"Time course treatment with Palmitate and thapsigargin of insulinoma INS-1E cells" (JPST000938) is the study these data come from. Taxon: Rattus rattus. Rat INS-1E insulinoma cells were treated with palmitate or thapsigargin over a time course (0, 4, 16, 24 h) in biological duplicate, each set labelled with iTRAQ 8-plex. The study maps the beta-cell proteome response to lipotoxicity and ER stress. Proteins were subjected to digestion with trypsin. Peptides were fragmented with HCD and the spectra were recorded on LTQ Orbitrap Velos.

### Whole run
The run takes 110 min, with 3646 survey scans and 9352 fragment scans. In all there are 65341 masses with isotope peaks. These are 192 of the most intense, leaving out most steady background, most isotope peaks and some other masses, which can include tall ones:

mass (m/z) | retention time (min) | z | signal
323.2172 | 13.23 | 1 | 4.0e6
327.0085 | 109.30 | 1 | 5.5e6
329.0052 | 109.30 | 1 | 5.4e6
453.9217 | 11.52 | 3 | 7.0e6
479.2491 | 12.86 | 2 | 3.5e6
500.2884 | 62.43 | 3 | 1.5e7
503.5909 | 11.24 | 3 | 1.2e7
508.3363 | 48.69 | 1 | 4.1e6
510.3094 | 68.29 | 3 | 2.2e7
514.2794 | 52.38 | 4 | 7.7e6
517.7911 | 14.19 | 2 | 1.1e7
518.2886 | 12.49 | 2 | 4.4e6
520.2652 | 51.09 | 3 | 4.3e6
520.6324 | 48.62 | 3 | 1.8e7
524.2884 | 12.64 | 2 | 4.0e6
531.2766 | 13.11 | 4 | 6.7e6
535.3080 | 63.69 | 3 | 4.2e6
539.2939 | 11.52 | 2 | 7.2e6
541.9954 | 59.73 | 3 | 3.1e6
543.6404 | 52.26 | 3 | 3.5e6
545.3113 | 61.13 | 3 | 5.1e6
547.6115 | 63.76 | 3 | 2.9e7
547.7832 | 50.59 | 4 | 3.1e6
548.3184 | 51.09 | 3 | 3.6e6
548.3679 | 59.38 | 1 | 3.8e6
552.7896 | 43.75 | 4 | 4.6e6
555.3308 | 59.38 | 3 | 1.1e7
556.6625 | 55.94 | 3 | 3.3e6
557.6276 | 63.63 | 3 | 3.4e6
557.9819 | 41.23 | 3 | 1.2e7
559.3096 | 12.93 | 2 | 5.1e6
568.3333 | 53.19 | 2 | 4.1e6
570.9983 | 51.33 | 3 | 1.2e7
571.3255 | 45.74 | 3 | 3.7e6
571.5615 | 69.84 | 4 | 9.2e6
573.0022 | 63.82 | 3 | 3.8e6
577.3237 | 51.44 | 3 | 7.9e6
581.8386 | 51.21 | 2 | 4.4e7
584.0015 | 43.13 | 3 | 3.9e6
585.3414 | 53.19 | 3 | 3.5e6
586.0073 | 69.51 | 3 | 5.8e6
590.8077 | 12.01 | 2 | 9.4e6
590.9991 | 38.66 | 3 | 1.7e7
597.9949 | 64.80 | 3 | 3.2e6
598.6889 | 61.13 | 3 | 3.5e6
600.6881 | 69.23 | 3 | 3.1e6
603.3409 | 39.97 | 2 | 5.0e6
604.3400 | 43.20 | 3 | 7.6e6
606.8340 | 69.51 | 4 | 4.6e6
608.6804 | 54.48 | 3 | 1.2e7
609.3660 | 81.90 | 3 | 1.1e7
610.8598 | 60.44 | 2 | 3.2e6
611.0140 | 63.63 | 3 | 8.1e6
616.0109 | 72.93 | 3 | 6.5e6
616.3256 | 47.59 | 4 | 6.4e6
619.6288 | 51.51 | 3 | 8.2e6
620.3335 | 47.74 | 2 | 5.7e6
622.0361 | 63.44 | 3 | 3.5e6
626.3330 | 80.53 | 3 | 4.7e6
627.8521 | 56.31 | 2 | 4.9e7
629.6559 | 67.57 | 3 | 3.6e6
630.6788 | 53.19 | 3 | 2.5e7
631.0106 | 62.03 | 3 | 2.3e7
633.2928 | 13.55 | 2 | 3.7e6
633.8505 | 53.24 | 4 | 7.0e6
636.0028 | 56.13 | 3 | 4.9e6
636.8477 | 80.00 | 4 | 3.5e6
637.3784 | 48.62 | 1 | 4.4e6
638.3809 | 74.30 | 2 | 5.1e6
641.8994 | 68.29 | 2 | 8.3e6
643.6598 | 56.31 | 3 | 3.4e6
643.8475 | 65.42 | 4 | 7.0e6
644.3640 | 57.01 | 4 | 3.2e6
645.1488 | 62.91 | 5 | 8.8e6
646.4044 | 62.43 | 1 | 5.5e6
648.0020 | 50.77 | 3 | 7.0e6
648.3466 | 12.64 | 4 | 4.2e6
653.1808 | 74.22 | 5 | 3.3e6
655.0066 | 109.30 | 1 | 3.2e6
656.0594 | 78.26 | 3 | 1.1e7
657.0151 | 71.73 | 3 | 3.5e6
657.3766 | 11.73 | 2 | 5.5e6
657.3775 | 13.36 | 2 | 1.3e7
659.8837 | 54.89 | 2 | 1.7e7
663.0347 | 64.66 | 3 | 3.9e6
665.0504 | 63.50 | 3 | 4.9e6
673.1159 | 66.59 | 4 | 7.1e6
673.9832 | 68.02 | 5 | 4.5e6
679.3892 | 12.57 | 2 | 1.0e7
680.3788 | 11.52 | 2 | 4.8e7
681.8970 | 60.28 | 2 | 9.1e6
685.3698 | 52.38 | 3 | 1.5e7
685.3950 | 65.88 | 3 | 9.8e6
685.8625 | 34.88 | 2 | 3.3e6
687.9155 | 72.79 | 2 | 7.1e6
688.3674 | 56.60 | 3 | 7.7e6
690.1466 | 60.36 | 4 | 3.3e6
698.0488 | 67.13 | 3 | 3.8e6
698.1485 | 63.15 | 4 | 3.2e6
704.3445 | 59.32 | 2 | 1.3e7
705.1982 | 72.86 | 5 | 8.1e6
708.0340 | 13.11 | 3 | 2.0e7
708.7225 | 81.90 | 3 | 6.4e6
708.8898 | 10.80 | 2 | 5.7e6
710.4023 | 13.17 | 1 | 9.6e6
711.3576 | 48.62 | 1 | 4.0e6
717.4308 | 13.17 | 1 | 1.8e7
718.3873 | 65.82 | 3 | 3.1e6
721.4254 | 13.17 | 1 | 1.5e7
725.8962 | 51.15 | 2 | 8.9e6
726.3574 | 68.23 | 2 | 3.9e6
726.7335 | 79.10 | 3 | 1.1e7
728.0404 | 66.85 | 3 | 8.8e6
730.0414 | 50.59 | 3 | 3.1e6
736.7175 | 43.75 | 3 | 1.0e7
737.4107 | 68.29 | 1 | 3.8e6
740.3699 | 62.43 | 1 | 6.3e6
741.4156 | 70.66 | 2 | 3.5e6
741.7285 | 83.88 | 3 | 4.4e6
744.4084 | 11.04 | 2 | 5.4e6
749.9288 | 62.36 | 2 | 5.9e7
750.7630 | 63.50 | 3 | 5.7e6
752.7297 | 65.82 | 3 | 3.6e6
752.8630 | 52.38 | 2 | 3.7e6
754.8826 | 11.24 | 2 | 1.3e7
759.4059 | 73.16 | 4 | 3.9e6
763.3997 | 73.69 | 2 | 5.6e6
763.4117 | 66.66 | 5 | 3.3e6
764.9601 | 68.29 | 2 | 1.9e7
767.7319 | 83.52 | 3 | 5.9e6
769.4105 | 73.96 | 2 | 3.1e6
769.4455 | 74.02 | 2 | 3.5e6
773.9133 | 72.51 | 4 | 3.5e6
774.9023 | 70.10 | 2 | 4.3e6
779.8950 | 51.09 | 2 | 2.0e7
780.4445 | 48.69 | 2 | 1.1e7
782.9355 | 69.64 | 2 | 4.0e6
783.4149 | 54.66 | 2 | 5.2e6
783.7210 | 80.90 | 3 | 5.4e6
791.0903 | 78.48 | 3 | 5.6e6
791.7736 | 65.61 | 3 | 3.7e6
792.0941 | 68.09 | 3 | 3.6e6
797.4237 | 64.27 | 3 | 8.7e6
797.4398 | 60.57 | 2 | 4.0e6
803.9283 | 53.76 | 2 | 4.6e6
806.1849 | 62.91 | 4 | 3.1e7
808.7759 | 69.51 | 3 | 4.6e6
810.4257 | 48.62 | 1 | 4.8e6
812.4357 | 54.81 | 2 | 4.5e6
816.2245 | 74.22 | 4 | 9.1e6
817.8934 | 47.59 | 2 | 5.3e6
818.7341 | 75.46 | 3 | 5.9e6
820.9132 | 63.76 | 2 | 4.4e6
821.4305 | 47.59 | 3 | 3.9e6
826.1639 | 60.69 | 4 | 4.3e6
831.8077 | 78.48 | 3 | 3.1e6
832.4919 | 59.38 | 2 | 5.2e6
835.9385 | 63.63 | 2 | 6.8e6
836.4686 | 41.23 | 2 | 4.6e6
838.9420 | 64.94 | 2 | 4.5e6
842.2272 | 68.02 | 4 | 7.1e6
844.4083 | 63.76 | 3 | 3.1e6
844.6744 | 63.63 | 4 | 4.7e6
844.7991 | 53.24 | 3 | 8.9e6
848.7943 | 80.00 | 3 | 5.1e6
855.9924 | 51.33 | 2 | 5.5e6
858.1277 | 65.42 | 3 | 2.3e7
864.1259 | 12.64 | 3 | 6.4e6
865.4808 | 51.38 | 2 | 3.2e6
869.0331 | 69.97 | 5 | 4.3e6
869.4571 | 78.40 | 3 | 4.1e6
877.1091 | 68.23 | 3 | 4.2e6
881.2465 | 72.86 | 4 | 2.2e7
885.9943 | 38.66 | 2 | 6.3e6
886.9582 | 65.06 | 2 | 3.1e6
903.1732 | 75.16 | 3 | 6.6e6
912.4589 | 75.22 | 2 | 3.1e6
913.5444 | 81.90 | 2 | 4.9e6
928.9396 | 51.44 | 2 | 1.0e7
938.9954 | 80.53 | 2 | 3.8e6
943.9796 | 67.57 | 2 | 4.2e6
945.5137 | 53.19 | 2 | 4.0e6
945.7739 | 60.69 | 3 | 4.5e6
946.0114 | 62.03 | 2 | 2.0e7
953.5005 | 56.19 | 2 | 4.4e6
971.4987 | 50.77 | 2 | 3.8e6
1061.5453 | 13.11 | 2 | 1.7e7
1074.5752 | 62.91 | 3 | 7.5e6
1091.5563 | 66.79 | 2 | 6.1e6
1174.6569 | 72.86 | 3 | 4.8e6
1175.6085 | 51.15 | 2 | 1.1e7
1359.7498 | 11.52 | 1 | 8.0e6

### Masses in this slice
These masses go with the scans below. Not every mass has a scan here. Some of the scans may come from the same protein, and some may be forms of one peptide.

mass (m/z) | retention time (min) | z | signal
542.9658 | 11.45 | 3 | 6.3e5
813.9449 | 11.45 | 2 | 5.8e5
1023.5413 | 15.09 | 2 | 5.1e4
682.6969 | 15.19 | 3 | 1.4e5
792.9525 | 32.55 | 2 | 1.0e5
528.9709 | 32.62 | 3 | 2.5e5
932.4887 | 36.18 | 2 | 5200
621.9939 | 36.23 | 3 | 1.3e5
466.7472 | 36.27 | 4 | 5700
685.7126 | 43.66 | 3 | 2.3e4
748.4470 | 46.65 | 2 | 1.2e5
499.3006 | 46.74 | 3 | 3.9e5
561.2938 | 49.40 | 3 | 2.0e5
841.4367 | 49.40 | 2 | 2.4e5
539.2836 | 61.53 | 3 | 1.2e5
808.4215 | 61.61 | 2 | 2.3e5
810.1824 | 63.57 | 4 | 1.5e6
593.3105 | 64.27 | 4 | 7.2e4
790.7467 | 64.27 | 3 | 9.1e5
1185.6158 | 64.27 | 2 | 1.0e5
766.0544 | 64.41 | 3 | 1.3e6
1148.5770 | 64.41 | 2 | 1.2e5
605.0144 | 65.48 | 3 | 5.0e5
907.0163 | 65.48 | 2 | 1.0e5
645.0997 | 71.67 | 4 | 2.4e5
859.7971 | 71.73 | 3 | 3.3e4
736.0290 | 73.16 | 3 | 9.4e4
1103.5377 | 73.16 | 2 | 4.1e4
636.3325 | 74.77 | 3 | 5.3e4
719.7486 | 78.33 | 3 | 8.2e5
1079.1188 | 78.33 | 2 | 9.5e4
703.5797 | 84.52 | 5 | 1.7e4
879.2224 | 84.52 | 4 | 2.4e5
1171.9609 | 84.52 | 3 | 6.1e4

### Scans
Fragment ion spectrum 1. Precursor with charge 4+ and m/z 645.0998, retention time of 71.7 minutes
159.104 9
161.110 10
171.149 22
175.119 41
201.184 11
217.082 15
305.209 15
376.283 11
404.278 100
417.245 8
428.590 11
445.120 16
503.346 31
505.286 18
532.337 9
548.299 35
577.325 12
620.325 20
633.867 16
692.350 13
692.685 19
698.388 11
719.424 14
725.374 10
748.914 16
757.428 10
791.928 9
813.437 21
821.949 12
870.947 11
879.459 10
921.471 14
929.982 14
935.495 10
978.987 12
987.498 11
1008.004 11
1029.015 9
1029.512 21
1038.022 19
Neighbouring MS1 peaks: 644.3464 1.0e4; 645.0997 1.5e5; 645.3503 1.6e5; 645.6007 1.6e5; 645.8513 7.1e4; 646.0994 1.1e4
Annotated peaks: 404.278 -> b1, 175.119 -> y1, 548.299 -> y13³⁺, 503.346 -> b2, 813.437 -> y13-NH3²⁺, 1029.512 -> y17-NH3²⁺, 620.325 -> y15³⁺, 692.685 -> y17³⁺+i, 1038.022 -> y17²⁺, 505.286 -> y12³⁺, 633.867 -> y10-NH3²⁺, 748.914 -> y12-NH3²⁺, 217.082 -> int. TD, 305.209 -> whole tag, 719.424 -> b4, 929.982 -> y15²⁺, 921.471 -> y15-NH3²⁺, 692.350 -> y17³⁺, 821.949 -> y13²⁺, 577.325 -> y9-NH3²⁺, 978.987 -> y16-NH3²⁺, 428.590 -> y10³⁺, 987.498 -> y16²⁺, 376.283 -> a1, 870.947 -> y14-NH3²⁺, 698.388 -> y11-NH3²⁺, 725.374 -> y18³⁺, 935.495 -> b6, 757.428 -> y12²⁺, 879.459 -> y14²⁺, 1029.015 -> y17-H2O²⁺, 417.245 -> y3
Proposed sequence: [iTRAQ8plex]-VVTDTDETELARQLERLER (prob. 99%)

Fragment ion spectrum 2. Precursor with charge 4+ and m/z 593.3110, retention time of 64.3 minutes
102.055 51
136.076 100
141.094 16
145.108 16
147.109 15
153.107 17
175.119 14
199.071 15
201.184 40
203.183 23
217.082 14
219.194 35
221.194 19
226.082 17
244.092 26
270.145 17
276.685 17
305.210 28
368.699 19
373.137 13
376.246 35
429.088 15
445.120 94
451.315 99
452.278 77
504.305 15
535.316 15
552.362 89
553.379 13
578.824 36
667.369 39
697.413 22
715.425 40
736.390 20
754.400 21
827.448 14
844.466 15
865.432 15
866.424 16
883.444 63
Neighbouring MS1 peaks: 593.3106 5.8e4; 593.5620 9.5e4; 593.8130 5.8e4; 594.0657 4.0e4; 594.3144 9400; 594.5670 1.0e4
Annotated peaks: 136.076 -> immonium Y, 451.315 -> y1, 552.362 -> y2, 452.278 -> b1, 883.444 -> b5, 102.055 -> immonium E, 715.425 -> y3, 667.369 -> b3, 305.210 -> whole tag, 244.092 -> int. NE, 697.413 -> y3-H2O, 754.400 -> b4, 736.390 -> b4-H2O, 276.685 -> y2²⁺, 226.082 -> int. NE-H2O, 866.424 -> b5-H2O+i, 844.466 -> y4, 535.316 -> b2-H2O, 865.432 -> b5-H2O, 199.071 -> int. SE-H2O, 217.082 -> int. SE, 827.448 -> y4-NH3, 373.137 -> int. NEE
Proposed sequence: [iTRAQ8plex]-FTNSELSSLNEEYTK[iTRAQ8plex] (prob. 99%)

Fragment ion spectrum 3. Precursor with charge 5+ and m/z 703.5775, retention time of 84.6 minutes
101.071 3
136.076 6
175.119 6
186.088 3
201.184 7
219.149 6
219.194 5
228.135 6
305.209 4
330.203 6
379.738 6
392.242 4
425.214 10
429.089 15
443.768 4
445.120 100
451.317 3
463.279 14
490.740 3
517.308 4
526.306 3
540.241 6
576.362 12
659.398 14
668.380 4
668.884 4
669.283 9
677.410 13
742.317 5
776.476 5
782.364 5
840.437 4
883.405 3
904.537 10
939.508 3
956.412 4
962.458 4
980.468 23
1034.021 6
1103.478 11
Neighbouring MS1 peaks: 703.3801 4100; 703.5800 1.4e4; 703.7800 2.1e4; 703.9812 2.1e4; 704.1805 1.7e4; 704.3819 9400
Annotated peaks: 980.468 -> y8, 659.398 -> b4-H2O, 463.279 -> b2, 677.410 -> b4, 576.362 -> b3, 904.537 -> b6, 425.214 -> y3, 669.283 -> y5, 136.076 -> immonium Y, 175.119 -> y1, 540.241 -> y4, 228.135 -> int. VQ, 782.364 -> y6, 776.476 -> b5, 305.209 -> whole tag, 392.242 -> b1, 962.458 -> y8-H2O, 840.437 -> int. EK[iTRAQ8plex]YD, 186.088 -> int. QG, 883.405 -> y7, 101.071 -> immonium Q, 490.740 -> y8²⁺
Proposed sequence: [iTRAQ8plex]-SALTVQFVQGIFVEK[iTRAQ8plex]YDPTIEDSYR (prob. 99%)

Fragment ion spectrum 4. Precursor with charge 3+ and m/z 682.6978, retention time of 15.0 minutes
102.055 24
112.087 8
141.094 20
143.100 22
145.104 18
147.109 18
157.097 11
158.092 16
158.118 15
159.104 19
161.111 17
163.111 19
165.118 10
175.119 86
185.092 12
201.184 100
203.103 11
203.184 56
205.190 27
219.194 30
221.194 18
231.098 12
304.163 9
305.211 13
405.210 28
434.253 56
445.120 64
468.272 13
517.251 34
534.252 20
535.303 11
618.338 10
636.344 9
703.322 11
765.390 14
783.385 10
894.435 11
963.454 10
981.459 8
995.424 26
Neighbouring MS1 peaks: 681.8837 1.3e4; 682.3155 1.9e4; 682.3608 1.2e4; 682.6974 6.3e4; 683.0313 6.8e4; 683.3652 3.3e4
Annotated peaks: 175.119 -> y1, 434.253 -> b1, 405.210 -> y3, 102.055 -> immonium E, 534.252 -> y4, 158.092 -> y1-NH3, 765.390 -> b4, 305.211 -> whole tag, 535.303 -> b2, 894.435 -> b5, 203.103 -> y3²⁺, 618.338 -> b3-H2O, 963.454 -> b6-H2O, 636.344 -> b3, 304.163 -> y2, 981.459 -> b6, 112.087 -> immonium R-NH3
Proposed sequence: [iTRAQ8plex]-ETTEESVK[iTRAQ8plex]ETER (prob. 99%)

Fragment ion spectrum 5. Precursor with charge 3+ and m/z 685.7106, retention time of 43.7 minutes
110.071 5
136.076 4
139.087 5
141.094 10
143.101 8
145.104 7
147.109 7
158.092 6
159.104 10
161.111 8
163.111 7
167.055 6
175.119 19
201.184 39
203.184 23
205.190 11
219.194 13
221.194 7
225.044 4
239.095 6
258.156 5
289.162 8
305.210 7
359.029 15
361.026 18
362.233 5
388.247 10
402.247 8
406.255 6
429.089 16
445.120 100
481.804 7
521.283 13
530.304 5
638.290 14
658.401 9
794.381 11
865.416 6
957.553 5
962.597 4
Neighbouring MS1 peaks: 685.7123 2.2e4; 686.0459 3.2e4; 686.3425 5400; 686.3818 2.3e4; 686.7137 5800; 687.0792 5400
Annotated peaks: 175.119 -> y1, 521.283 -> b2, 794.381 -> b5, 289.162 -> y3, 402.247 -> y4, 481.804 -> y6²⁺, 305.210 -> whole tag, 158.092 -> y1-NH3, 406.255 -> b1, 865.416 -> b6, 530.304 -> y5, 962.597 -> y6
Proposed sequence: [iTRAQ8plex]-TDGTDAIDK[iTRAQ8plex]QLGGR (prob. 99%)

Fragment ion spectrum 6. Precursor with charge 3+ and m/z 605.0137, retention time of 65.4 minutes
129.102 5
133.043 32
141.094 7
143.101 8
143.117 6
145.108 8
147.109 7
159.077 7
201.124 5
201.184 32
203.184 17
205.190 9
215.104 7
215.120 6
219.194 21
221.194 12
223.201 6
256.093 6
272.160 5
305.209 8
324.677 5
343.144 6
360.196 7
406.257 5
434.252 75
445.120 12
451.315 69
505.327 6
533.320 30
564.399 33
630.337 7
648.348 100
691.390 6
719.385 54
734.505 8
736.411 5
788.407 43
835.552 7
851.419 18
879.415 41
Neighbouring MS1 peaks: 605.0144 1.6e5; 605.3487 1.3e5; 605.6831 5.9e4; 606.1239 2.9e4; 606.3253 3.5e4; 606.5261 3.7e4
Annotated peaks: 648.348 -> b3, 434.252 -> b1, 451.315 -> y1, 719.385 -> b4, 879.415 -> b5, 564.399 -> y2, 133.043 -> immonium C(cam), 533.320 -> b2, 851.419 -> a5, 305.209 -> whole tag, 734.505 -> y4, 215.104 -> int. VD, 835.552 -> y5, 630.337 -> b3-H2O, 159.077 -> int. TG, 691.390 -> a4, 505.327 -> a2, 406.257 -> a1, 272.160 -> int. TGL, 201.124 -> int. VT
Proposed sequence: [iTRAQ8plex]-EVDAC[Carbamidomethyl]VTGLLK[iTRAQ8plex] (prob. 99%)

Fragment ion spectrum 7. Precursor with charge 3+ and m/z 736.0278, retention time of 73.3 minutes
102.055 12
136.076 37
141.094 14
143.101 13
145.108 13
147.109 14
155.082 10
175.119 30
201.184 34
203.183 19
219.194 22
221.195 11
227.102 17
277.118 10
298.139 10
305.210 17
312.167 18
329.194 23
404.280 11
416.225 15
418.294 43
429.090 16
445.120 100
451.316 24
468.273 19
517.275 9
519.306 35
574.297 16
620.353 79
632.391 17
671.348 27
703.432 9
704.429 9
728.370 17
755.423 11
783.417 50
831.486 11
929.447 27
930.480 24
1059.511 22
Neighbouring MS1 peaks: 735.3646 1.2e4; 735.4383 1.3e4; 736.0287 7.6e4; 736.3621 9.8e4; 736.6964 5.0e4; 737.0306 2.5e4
Annotated peaks: 620.353 -> b3, 783.417 -> b4, 418.294 -> b1, 136.076 -> immonium Y, 175.119 -> y1, 929.447 -> y11, 671.348 -> y7, 930.480 -> b5, 329.194 -> y3, 1059.511 -> b6, 312.167 -> y3-NH3, 305.210 -> whole tag, 728.370 -> y8, 574.297 -> y6, 416.225 -> y4, 102.055 -> immonium E, 755.423 -> a4, 155.082 -> int. GP, 277.118 -> int. FE, 517.275 -> y5
Proposed sequence: [iTRAQ8plex]-ISDYFEFAGGSGPGTSPGR (prob. 99%)

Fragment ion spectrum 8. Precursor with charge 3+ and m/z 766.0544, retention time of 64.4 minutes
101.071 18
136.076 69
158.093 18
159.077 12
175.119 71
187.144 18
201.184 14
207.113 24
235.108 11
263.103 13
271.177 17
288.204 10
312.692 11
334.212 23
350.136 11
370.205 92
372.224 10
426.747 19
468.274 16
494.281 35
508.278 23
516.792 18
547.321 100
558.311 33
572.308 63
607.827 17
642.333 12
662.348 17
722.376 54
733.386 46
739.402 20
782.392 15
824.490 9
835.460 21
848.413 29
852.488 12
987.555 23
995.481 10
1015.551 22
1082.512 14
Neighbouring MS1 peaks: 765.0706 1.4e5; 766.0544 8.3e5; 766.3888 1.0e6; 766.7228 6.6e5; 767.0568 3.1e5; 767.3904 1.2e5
Annotated peaks: 547.321 -> y5, 370.205 -> b3²⁺, 175.119 -> y1, 136.076 -> immonium Y, 572.308 -> b6²⁺, 722.376 -> b3-NH3, 733.386 -> y7, 848.413 -> y8, 207.113 -> int. SF-CO, 508.278 -> b5²⁺, 987.555 -> a5, 1015.551 -> b5, 835.460 -> b4-NH3, 739.402 -> b3, 426.747 -> b4²⁺, 101.071 -> immonium Q, 158.093 -> y1-NH3, 662.348 -> y6, 607.827 -> b7²⁺, 271.177 -> y2-NH3, 468.274 -> b1, 782.392 -> b10²⁺, 1082.512 -> y10, 263.103 -> int. FD, 852.488 -> b4, 642.333 -> b8-H2O²⁺, 159.077 -> int. AS, 235.108 -> int. SF, 312.692 -> b2²⁺, 350.136 -> int. SFD, 995.481 -> y9, 372.224 -> y3-NH3, 288.204 -> y2, 824.490 -> a4
Proposed sequence: [iTRAQ8plex]-YRDLYQASFDADSATLR (prob. 99%)

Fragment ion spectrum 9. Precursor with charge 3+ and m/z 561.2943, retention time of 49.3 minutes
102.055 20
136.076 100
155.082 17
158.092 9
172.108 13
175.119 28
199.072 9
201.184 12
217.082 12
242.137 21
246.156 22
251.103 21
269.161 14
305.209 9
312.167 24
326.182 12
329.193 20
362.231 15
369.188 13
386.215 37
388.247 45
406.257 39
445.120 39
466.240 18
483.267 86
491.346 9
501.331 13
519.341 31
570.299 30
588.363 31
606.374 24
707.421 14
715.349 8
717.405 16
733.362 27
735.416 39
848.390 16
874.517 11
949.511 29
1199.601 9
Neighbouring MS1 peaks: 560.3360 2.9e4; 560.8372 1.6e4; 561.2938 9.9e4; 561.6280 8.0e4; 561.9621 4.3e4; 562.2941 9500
Annotated peaks: 136.076 -> immonium Y, 483.267 -> y5, 406.257 -> b1, 735.416 -> b4, 386.215 -> y4, 519.341 -> b2, 588.363 -> b3-H2O, 570.299 -> y6, 949.511 -> b6, 175.119 -> y1, 733.362 -> y7, 606.374 -> b3, 312.167 -> y3-NH3, 251.103 -> int. YS, 242.137 -> y5²⁺, 329.193 -> y3, 102.055 -> immonium E, 466.240 -> y5-NH3, 155.082 -> int. PG, 717.405 -> b4-H2O, 848.390 -> y8, 707.421 -> a4, 501.331 -> b2-H2O, 369.188 -> y4-NH3, 217.082 -> int. SE, 491.346 -> a2, 199.072 -> int. SE-H2O, 1199.601 -> b8, 158.092 -> y1-NH3, 305.209 -> whole tag, 715.349 -> y7-H2O
Proposed sequence: [iTRAQ8plex]-TLSEVDYSPGPGR (prob. 99%)

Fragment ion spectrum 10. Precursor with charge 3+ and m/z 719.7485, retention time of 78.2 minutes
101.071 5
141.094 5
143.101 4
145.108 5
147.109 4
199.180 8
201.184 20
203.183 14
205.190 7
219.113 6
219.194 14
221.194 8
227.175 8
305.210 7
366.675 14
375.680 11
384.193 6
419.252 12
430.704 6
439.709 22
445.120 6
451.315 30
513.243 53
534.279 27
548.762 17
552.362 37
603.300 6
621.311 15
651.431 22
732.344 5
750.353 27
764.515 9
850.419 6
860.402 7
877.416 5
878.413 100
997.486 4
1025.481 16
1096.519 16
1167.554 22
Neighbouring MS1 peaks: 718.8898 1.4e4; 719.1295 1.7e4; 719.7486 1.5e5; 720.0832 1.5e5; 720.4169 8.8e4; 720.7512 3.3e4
Annotated peaks: 878.413 -> b5, 552.362 -> y2, 451.315 -> y1, 534.279 -> b2, 750.353 -> b4, 651.431 -> y3, 1167.554 -> b8, 1025.481 -> b6, 1096.519 -> b7, 621.311 -> b3, 419.252 -> b1, 764.515 -> y4, 199.180 -> int. LL-CO, 227.175 -> int. LL, 860.402 -> b5-H2O, 305.210 -> whole tag, 603.300 -> b3-H2O, 219.113 -> int. FA, 850.419 -> a5, 732.344 -> b4-H2O, 101.071 -> immonium Q, 997.486 -> a6
Proposed sequence: [iTRAQ8plex]-NDSEQFAALLLVTK[iTRAQ8plex] (prob. 99%)

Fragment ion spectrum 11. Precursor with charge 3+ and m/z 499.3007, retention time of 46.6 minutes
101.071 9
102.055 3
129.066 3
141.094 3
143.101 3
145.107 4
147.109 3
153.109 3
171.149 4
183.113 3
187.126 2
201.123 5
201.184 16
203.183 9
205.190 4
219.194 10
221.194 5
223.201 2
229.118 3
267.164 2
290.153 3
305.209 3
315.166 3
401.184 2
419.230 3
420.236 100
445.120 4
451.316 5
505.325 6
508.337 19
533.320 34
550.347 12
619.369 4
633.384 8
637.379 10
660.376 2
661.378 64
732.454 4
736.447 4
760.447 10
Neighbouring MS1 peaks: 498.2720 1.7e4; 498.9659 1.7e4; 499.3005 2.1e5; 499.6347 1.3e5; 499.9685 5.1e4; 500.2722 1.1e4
Annotated peaks: 420.236 -> b1, 661.378 -> b3, 533.320 -> b2, 508.337 -> y2, 760.447 -> b4, 637.379 -> y3, 101.071 -> immonium Q, 633.384 -> a3, 505.325 -> a2, 201.123 -> int. VE-CO, 451.316 -> y1, 732.454 -> a4, 619.369 -> y3-H2O, 736.447 -> y4, 305.209 -> whole tag, 229.118 -> int. VE, 102.055 -> immonium E
Proposed sequence: [iTRAQ8plex]-DIQVVEGK[iTRAQ8plex] (prob. 99%)

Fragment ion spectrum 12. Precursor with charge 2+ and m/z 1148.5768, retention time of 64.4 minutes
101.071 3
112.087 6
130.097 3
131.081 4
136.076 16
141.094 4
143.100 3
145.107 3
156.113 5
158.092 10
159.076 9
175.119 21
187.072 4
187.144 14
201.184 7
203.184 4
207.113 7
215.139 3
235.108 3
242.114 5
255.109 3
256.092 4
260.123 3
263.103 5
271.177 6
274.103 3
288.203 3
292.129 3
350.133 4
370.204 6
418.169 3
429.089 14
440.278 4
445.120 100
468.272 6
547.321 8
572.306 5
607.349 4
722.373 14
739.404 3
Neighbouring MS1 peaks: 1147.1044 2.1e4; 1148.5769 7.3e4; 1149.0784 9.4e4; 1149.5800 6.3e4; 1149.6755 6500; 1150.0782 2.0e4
Same neutral mass as scan 8, in a different charge state and at about the same time. Recurring here: scan 8's b1, b3, y1, y2 and y5.
Annotated peaks: 175.119 -> y1, 136.076 -> immonium Y, 722.373 -> b3-NH3, 158.092 -> y1-NH3, 547.321 -> y5, 271.177 -> y2-NH3, 468.272 -> b1, 112.087 -> immonium R-NH3, 242.114 -> int. SAT-H2O, 440.278 -> a1, 607.349 -> b2-NH3, 256.092 -> int. ADS-H2O, 350.133 -> int. SFD, 260.123 -> int. SAT, 288.203 -> y2, 274.103 -> int. ADS, 739.404 -> b3, 101.071 -> immonium Q
Proposed sequence: [iTRAQ8plex]-YRDLYQASFDADSATLR (prob. 90%)

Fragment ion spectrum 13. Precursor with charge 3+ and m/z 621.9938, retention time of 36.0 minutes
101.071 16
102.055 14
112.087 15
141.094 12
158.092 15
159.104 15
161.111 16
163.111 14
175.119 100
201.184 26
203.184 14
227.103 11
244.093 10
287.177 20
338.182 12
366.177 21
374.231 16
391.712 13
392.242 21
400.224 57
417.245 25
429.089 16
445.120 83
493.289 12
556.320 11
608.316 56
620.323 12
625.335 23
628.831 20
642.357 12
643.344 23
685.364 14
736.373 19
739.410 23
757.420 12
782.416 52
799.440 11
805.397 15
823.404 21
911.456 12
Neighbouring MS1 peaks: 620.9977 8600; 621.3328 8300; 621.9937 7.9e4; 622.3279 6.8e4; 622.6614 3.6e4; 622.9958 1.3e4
Annotated peaks: 175.119 -> y1, 400.224 -> y6²⁺, 608.316 -> b3, 782.416 -> y6-NH3, 417.245 -> y3, 625.335 -> int. PERLE, 823.404 -> b5, 392.242 -> b1, 628.831 -> y10²⁺, 287.177 -> y4²⁺, 736.373 -> b4, 101.071 -> immonium Q, 158.092 -> y1-NH3, 112.087 -> immonium R-NH3, 805.397 -> b5-H2O, 685.364 -> y5-NH3, 102.055 -> immonium E, 391.712 -> y6-NH3²⁺, 911.456 -> y7-NH3, 493.289 -> b2, 620.323 -> y10-NH3²⁺, 799.440 -> y6, 556.320 -> y4-NH3, 227.103 -> int. EP, 244.093 -> int. DQ
Proposed sequence: [iTRAQ8plex]-STDQSLEPERLER (prob. 99%)

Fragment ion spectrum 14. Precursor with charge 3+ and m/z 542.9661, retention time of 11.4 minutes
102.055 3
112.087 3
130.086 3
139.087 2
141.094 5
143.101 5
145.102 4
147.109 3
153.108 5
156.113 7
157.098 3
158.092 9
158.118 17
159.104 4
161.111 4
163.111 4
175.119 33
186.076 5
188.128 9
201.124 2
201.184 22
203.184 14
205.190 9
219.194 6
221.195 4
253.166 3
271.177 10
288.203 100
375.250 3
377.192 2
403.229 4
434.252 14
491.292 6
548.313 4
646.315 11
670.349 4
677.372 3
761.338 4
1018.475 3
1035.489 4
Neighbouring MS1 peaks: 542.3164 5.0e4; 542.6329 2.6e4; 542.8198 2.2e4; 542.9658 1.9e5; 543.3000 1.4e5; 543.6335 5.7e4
Annotated peaks: 288.203 -> y2, 175.119 -> y1, 434.252 -> b1, 646.315 -> y5, 271.177 -> y2-NH3, 158.092 -> y1-NH3, 491.292 -> b3²⁺, 761.338 -> y6, 548.313 -> b4²⁺, 403.229 -> y3, 670.349 -> b6²⁺, 102.055 -> immonium E, 112.087 -> immonium R-NH3
Proposed sequence: [iTRAQ8plex]-EK[iTRAQ8plex]DNEDLR (prob. 99%)

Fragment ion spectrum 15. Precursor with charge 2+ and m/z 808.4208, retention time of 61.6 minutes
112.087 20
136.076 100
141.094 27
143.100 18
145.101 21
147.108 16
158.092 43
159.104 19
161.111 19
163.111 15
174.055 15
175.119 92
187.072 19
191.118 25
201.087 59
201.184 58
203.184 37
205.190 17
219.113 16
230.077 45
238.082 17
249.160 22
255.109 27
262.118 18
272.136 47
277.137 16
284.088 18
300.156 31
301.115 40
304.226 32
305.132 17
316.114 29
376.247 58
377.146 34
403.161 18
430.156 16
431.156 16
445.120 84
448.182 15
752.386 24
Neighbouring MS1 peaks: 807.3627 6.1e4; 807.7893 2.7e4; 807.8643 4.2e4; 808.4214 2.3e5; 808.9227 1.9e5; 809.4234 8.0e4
Annotated peaks: 136.076 -> immonium Y, 175.119 -> y1, 376.247 -> b1, 272.136 -> y2-NH3, 158.092 -> y1-NH3, 301.115 -> int. NDA, 377.146 -> int. FND, 300.156 -> int. AEV, 316.114 -> int. DAE, 752.386 -> b4, 112.087 -> immonium R-NH3, 430.156 -> int. NDAE, 448.182 -> int. FNDA
Proposed sequence: [iTRAQ8plex]-AFNDAEVLYNR (prob. 90%)

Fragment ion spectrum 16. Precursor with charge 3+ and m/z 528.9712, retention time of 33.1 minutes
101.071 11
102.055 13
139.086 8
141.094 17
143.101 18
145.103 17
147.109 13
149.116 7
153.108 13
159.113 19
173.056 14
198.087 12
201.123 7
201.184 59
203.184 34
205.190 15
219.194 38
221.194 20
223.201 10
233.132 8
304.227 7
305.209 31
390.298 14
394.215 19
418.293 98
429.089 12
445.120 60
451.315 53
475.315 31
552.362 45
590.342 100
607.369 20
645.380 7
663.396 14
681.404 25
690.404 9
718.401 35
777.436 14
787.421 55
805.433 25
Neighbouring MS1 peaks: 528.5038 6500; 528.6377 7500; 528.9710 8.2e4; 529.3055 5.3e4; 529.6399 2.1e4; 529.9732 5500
Annotated peaks: 590.342 -> b3, 418.293 -> b1, 787.421 -> b5-H2O, 451.315 -> y1, 552.362 -> y2, 718.401 -> b4, 475.315 -> b2, 305.209 -> whole tag, 805.433 -> b5, 681.404 -> y3, 663.396 -> y3-H2O, 390.298 -> a1, 173.056 -> int. GD, 777.436 -> a5, 102.055 -> immonium E, 101.071 -> immonium Q, 690.404 -> a4
Proposed sequence: [iTRAQ8plex]-LGDQSVETK[iTRAQ8plex] (prob. 99%)

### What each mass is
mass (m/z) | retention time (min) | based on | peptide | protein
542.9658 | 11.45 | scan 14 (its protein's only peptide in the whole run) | [iTRAQ8plex]-EK[iTRAQ8plex]DNEDLR | Larp4 (rests on one peptide)
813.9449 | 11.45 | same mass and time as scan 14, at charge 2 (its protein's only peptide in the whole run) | [iTRAQ8plex]-EK[iTRAQ8plex]DNEDLR | Larp4 (rests on one peptide)
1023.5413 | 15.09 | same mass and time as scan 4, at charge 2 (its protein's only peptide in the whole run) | [iTRAQ8plex]-ETTEESVK[iTRAQ8plex]ETER | Gda (rests on one peptide)
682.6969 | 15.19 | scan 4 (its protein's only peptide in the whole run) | [iTRAQ8plex]-ETTEESVK[iTRAQ8plex]ETER | Gda (rests on one peptide)
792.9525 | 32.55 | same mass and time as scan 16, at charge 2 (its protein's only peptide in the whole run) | [iTRAQ8plex]-LGDQSVETK[iTRAQ8plex] | Maip1 (rests on one peptide)
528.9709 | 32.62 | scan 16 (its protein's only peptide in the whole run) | [iTRAQ8plex]-LGDQSVETK[iTRAQ8plex] | Maip1 (rests on one peptide)
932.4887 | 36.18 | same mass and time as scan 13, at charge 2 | [iTRAQ8plex]-STDQSLEPERLER | Smc6
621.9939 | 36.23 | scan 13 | [iTRAQ8plex]-STDQSLEPERLER | Smc6
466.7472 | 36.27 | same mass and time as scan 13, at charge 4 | [iTRAQ8plex]-STDQSLEPERLER | Smc6
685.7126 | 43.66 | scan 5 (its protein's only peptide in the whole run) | [iTRAQ8plex]-TDGTDAIDK[iTRAQ8plex]QLGGR | Kctd18 (rests on one peptide)
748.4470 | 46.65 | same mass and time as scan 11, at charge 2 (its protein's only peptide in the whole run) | [iTRAQ8plex]-DIQVVEGK[iTRAQ8plex] | Nudcd1 (rests on one peptide)
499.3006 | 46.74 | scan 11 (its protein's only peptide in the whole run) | [iTRAQ8plex]-DIQVVEGK[iTRAQ8plex] | Nudcd1 (rests on one peptide)
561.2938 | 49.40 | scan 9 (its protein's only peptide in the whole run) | [iTRAQ8plex]-TLSEVDYSPGPGR | Inppl1 (rests on one peptide)
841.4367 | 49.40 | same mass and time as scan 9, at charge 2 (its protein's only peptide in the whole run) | [iTRAQ8plex]-TLSEVDYSPGPGR | Inppl1 (rests on one peptide)
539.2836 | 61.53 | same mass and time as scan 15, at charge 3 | [iTRAQ8plex]-AFNDAEVLYNR | Smc6
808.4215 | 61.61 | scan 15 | [iTRAQ8plex]-AFNDAEVLYNR | Smc6
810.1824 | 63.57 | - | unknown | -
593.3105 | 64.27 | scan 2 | [iTRAQ8plex]-FTNSELSSLNEEYTK[iTRAQ8plex] | Msh2
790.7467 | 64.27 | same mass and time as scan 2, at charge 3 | [iTRAQ8plex]-FTNSELSSLNEEYTK[iTRAQ8plex] | Msh2
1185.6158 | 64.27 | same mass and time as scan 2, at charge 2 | [iTRAQ8plex]-FTNSELSSLNEEYTK[iTRAQ8plex] | Msh2
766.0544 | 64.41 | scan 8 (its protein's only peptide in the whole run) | [iTRAQ8plex]-YRDLYQASFDADSATLR | Ints7 (rests on one peptide)
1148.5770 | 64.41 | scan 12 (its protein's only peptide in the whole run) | [iTRAQ8plex]-YRDLYQASFDADSATLR | Ints7 (rests on one peptide)
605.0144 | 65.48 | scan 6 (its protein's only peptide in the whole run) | [iTRAQ8plex]-EVDAC[Carbamidomethyl]VTGLLK[iTRAQ8plex] | Secisbp2 (rests on one peptide)
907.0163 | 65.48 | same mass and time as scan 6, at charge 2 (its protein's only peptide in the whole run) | [iTRAQ8plex]-EVDAC[Carbamidomethyl]VTGLLK[iTRAQ8plex] | Secisbp2 (rests on one peptide)
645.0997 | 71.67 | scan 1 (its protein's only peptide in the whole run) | [iTRAQ8plex]-VVTDTDETELARQLERLER | Eif2s1 (rests on one peptide)
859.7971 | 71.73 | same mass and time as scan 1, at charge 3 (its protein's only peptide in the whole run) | [iTRAQ8plex]-VVTDTDETELARQLERLER | Eif2s1 (rests on one peptide)
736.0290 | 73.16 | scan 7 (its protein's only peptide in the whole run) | [iTRAQ8plex]-ISDYFEFAGGSGPGTSPGR | Tlk2 (rests on one peptide)
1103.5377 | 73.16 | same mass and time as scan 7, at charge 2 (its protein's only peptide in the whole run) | [iTRAQ8plex]-ISDYFEFAGGSGPGTSPGR | Tlk2 (rests on one peptide)
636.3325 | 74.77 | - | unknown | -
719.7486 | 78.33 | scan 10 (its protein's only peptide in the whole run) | [iTRAQ8plex]-NDSEQFAALLLVTK[iTRAQ8plex] | Ncdn (rests on one peptide)
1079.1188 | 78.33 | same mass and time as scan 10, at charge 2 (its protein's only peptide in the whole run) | [iTRAQ8plex]-NDSEQFAALLLVTK[iTRAQ8plex] | Ncdn (rests on one peptide)
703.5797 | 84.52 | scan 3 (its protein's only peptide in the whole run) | [iTRAQ8plex]-SALTVQFVQGIFVEK[iTRAQ8plex]YDPTIEDSYR | Rap1a (or a close relative) (rests on one peptide)
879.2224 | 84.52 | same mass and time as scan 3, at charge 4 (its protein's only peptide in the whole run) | [iTRAQ8plex]-SALTVQFVQGIFVEK[iTRAQ8plex]YDPTIEDSYR | Rap1a (or a close relative) (rests on one peptide)
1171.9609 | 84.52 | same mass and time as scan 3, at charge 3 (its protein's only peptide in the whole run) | [iTRAQ8plex]-SALTVQFVQGIFVEK[iTRAQ8plex]YDPTIEDSYR | Rap1a (or a close relative) (rests on one peptide)

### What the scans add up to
- Scans 13 and 15: 2 peptides of Structural maintenance of chromosomes protein 6 (Smc6, D4AB26, Rattus norvegicus). These scans cover residues 365-375 and 400-412 of its 1097 residues.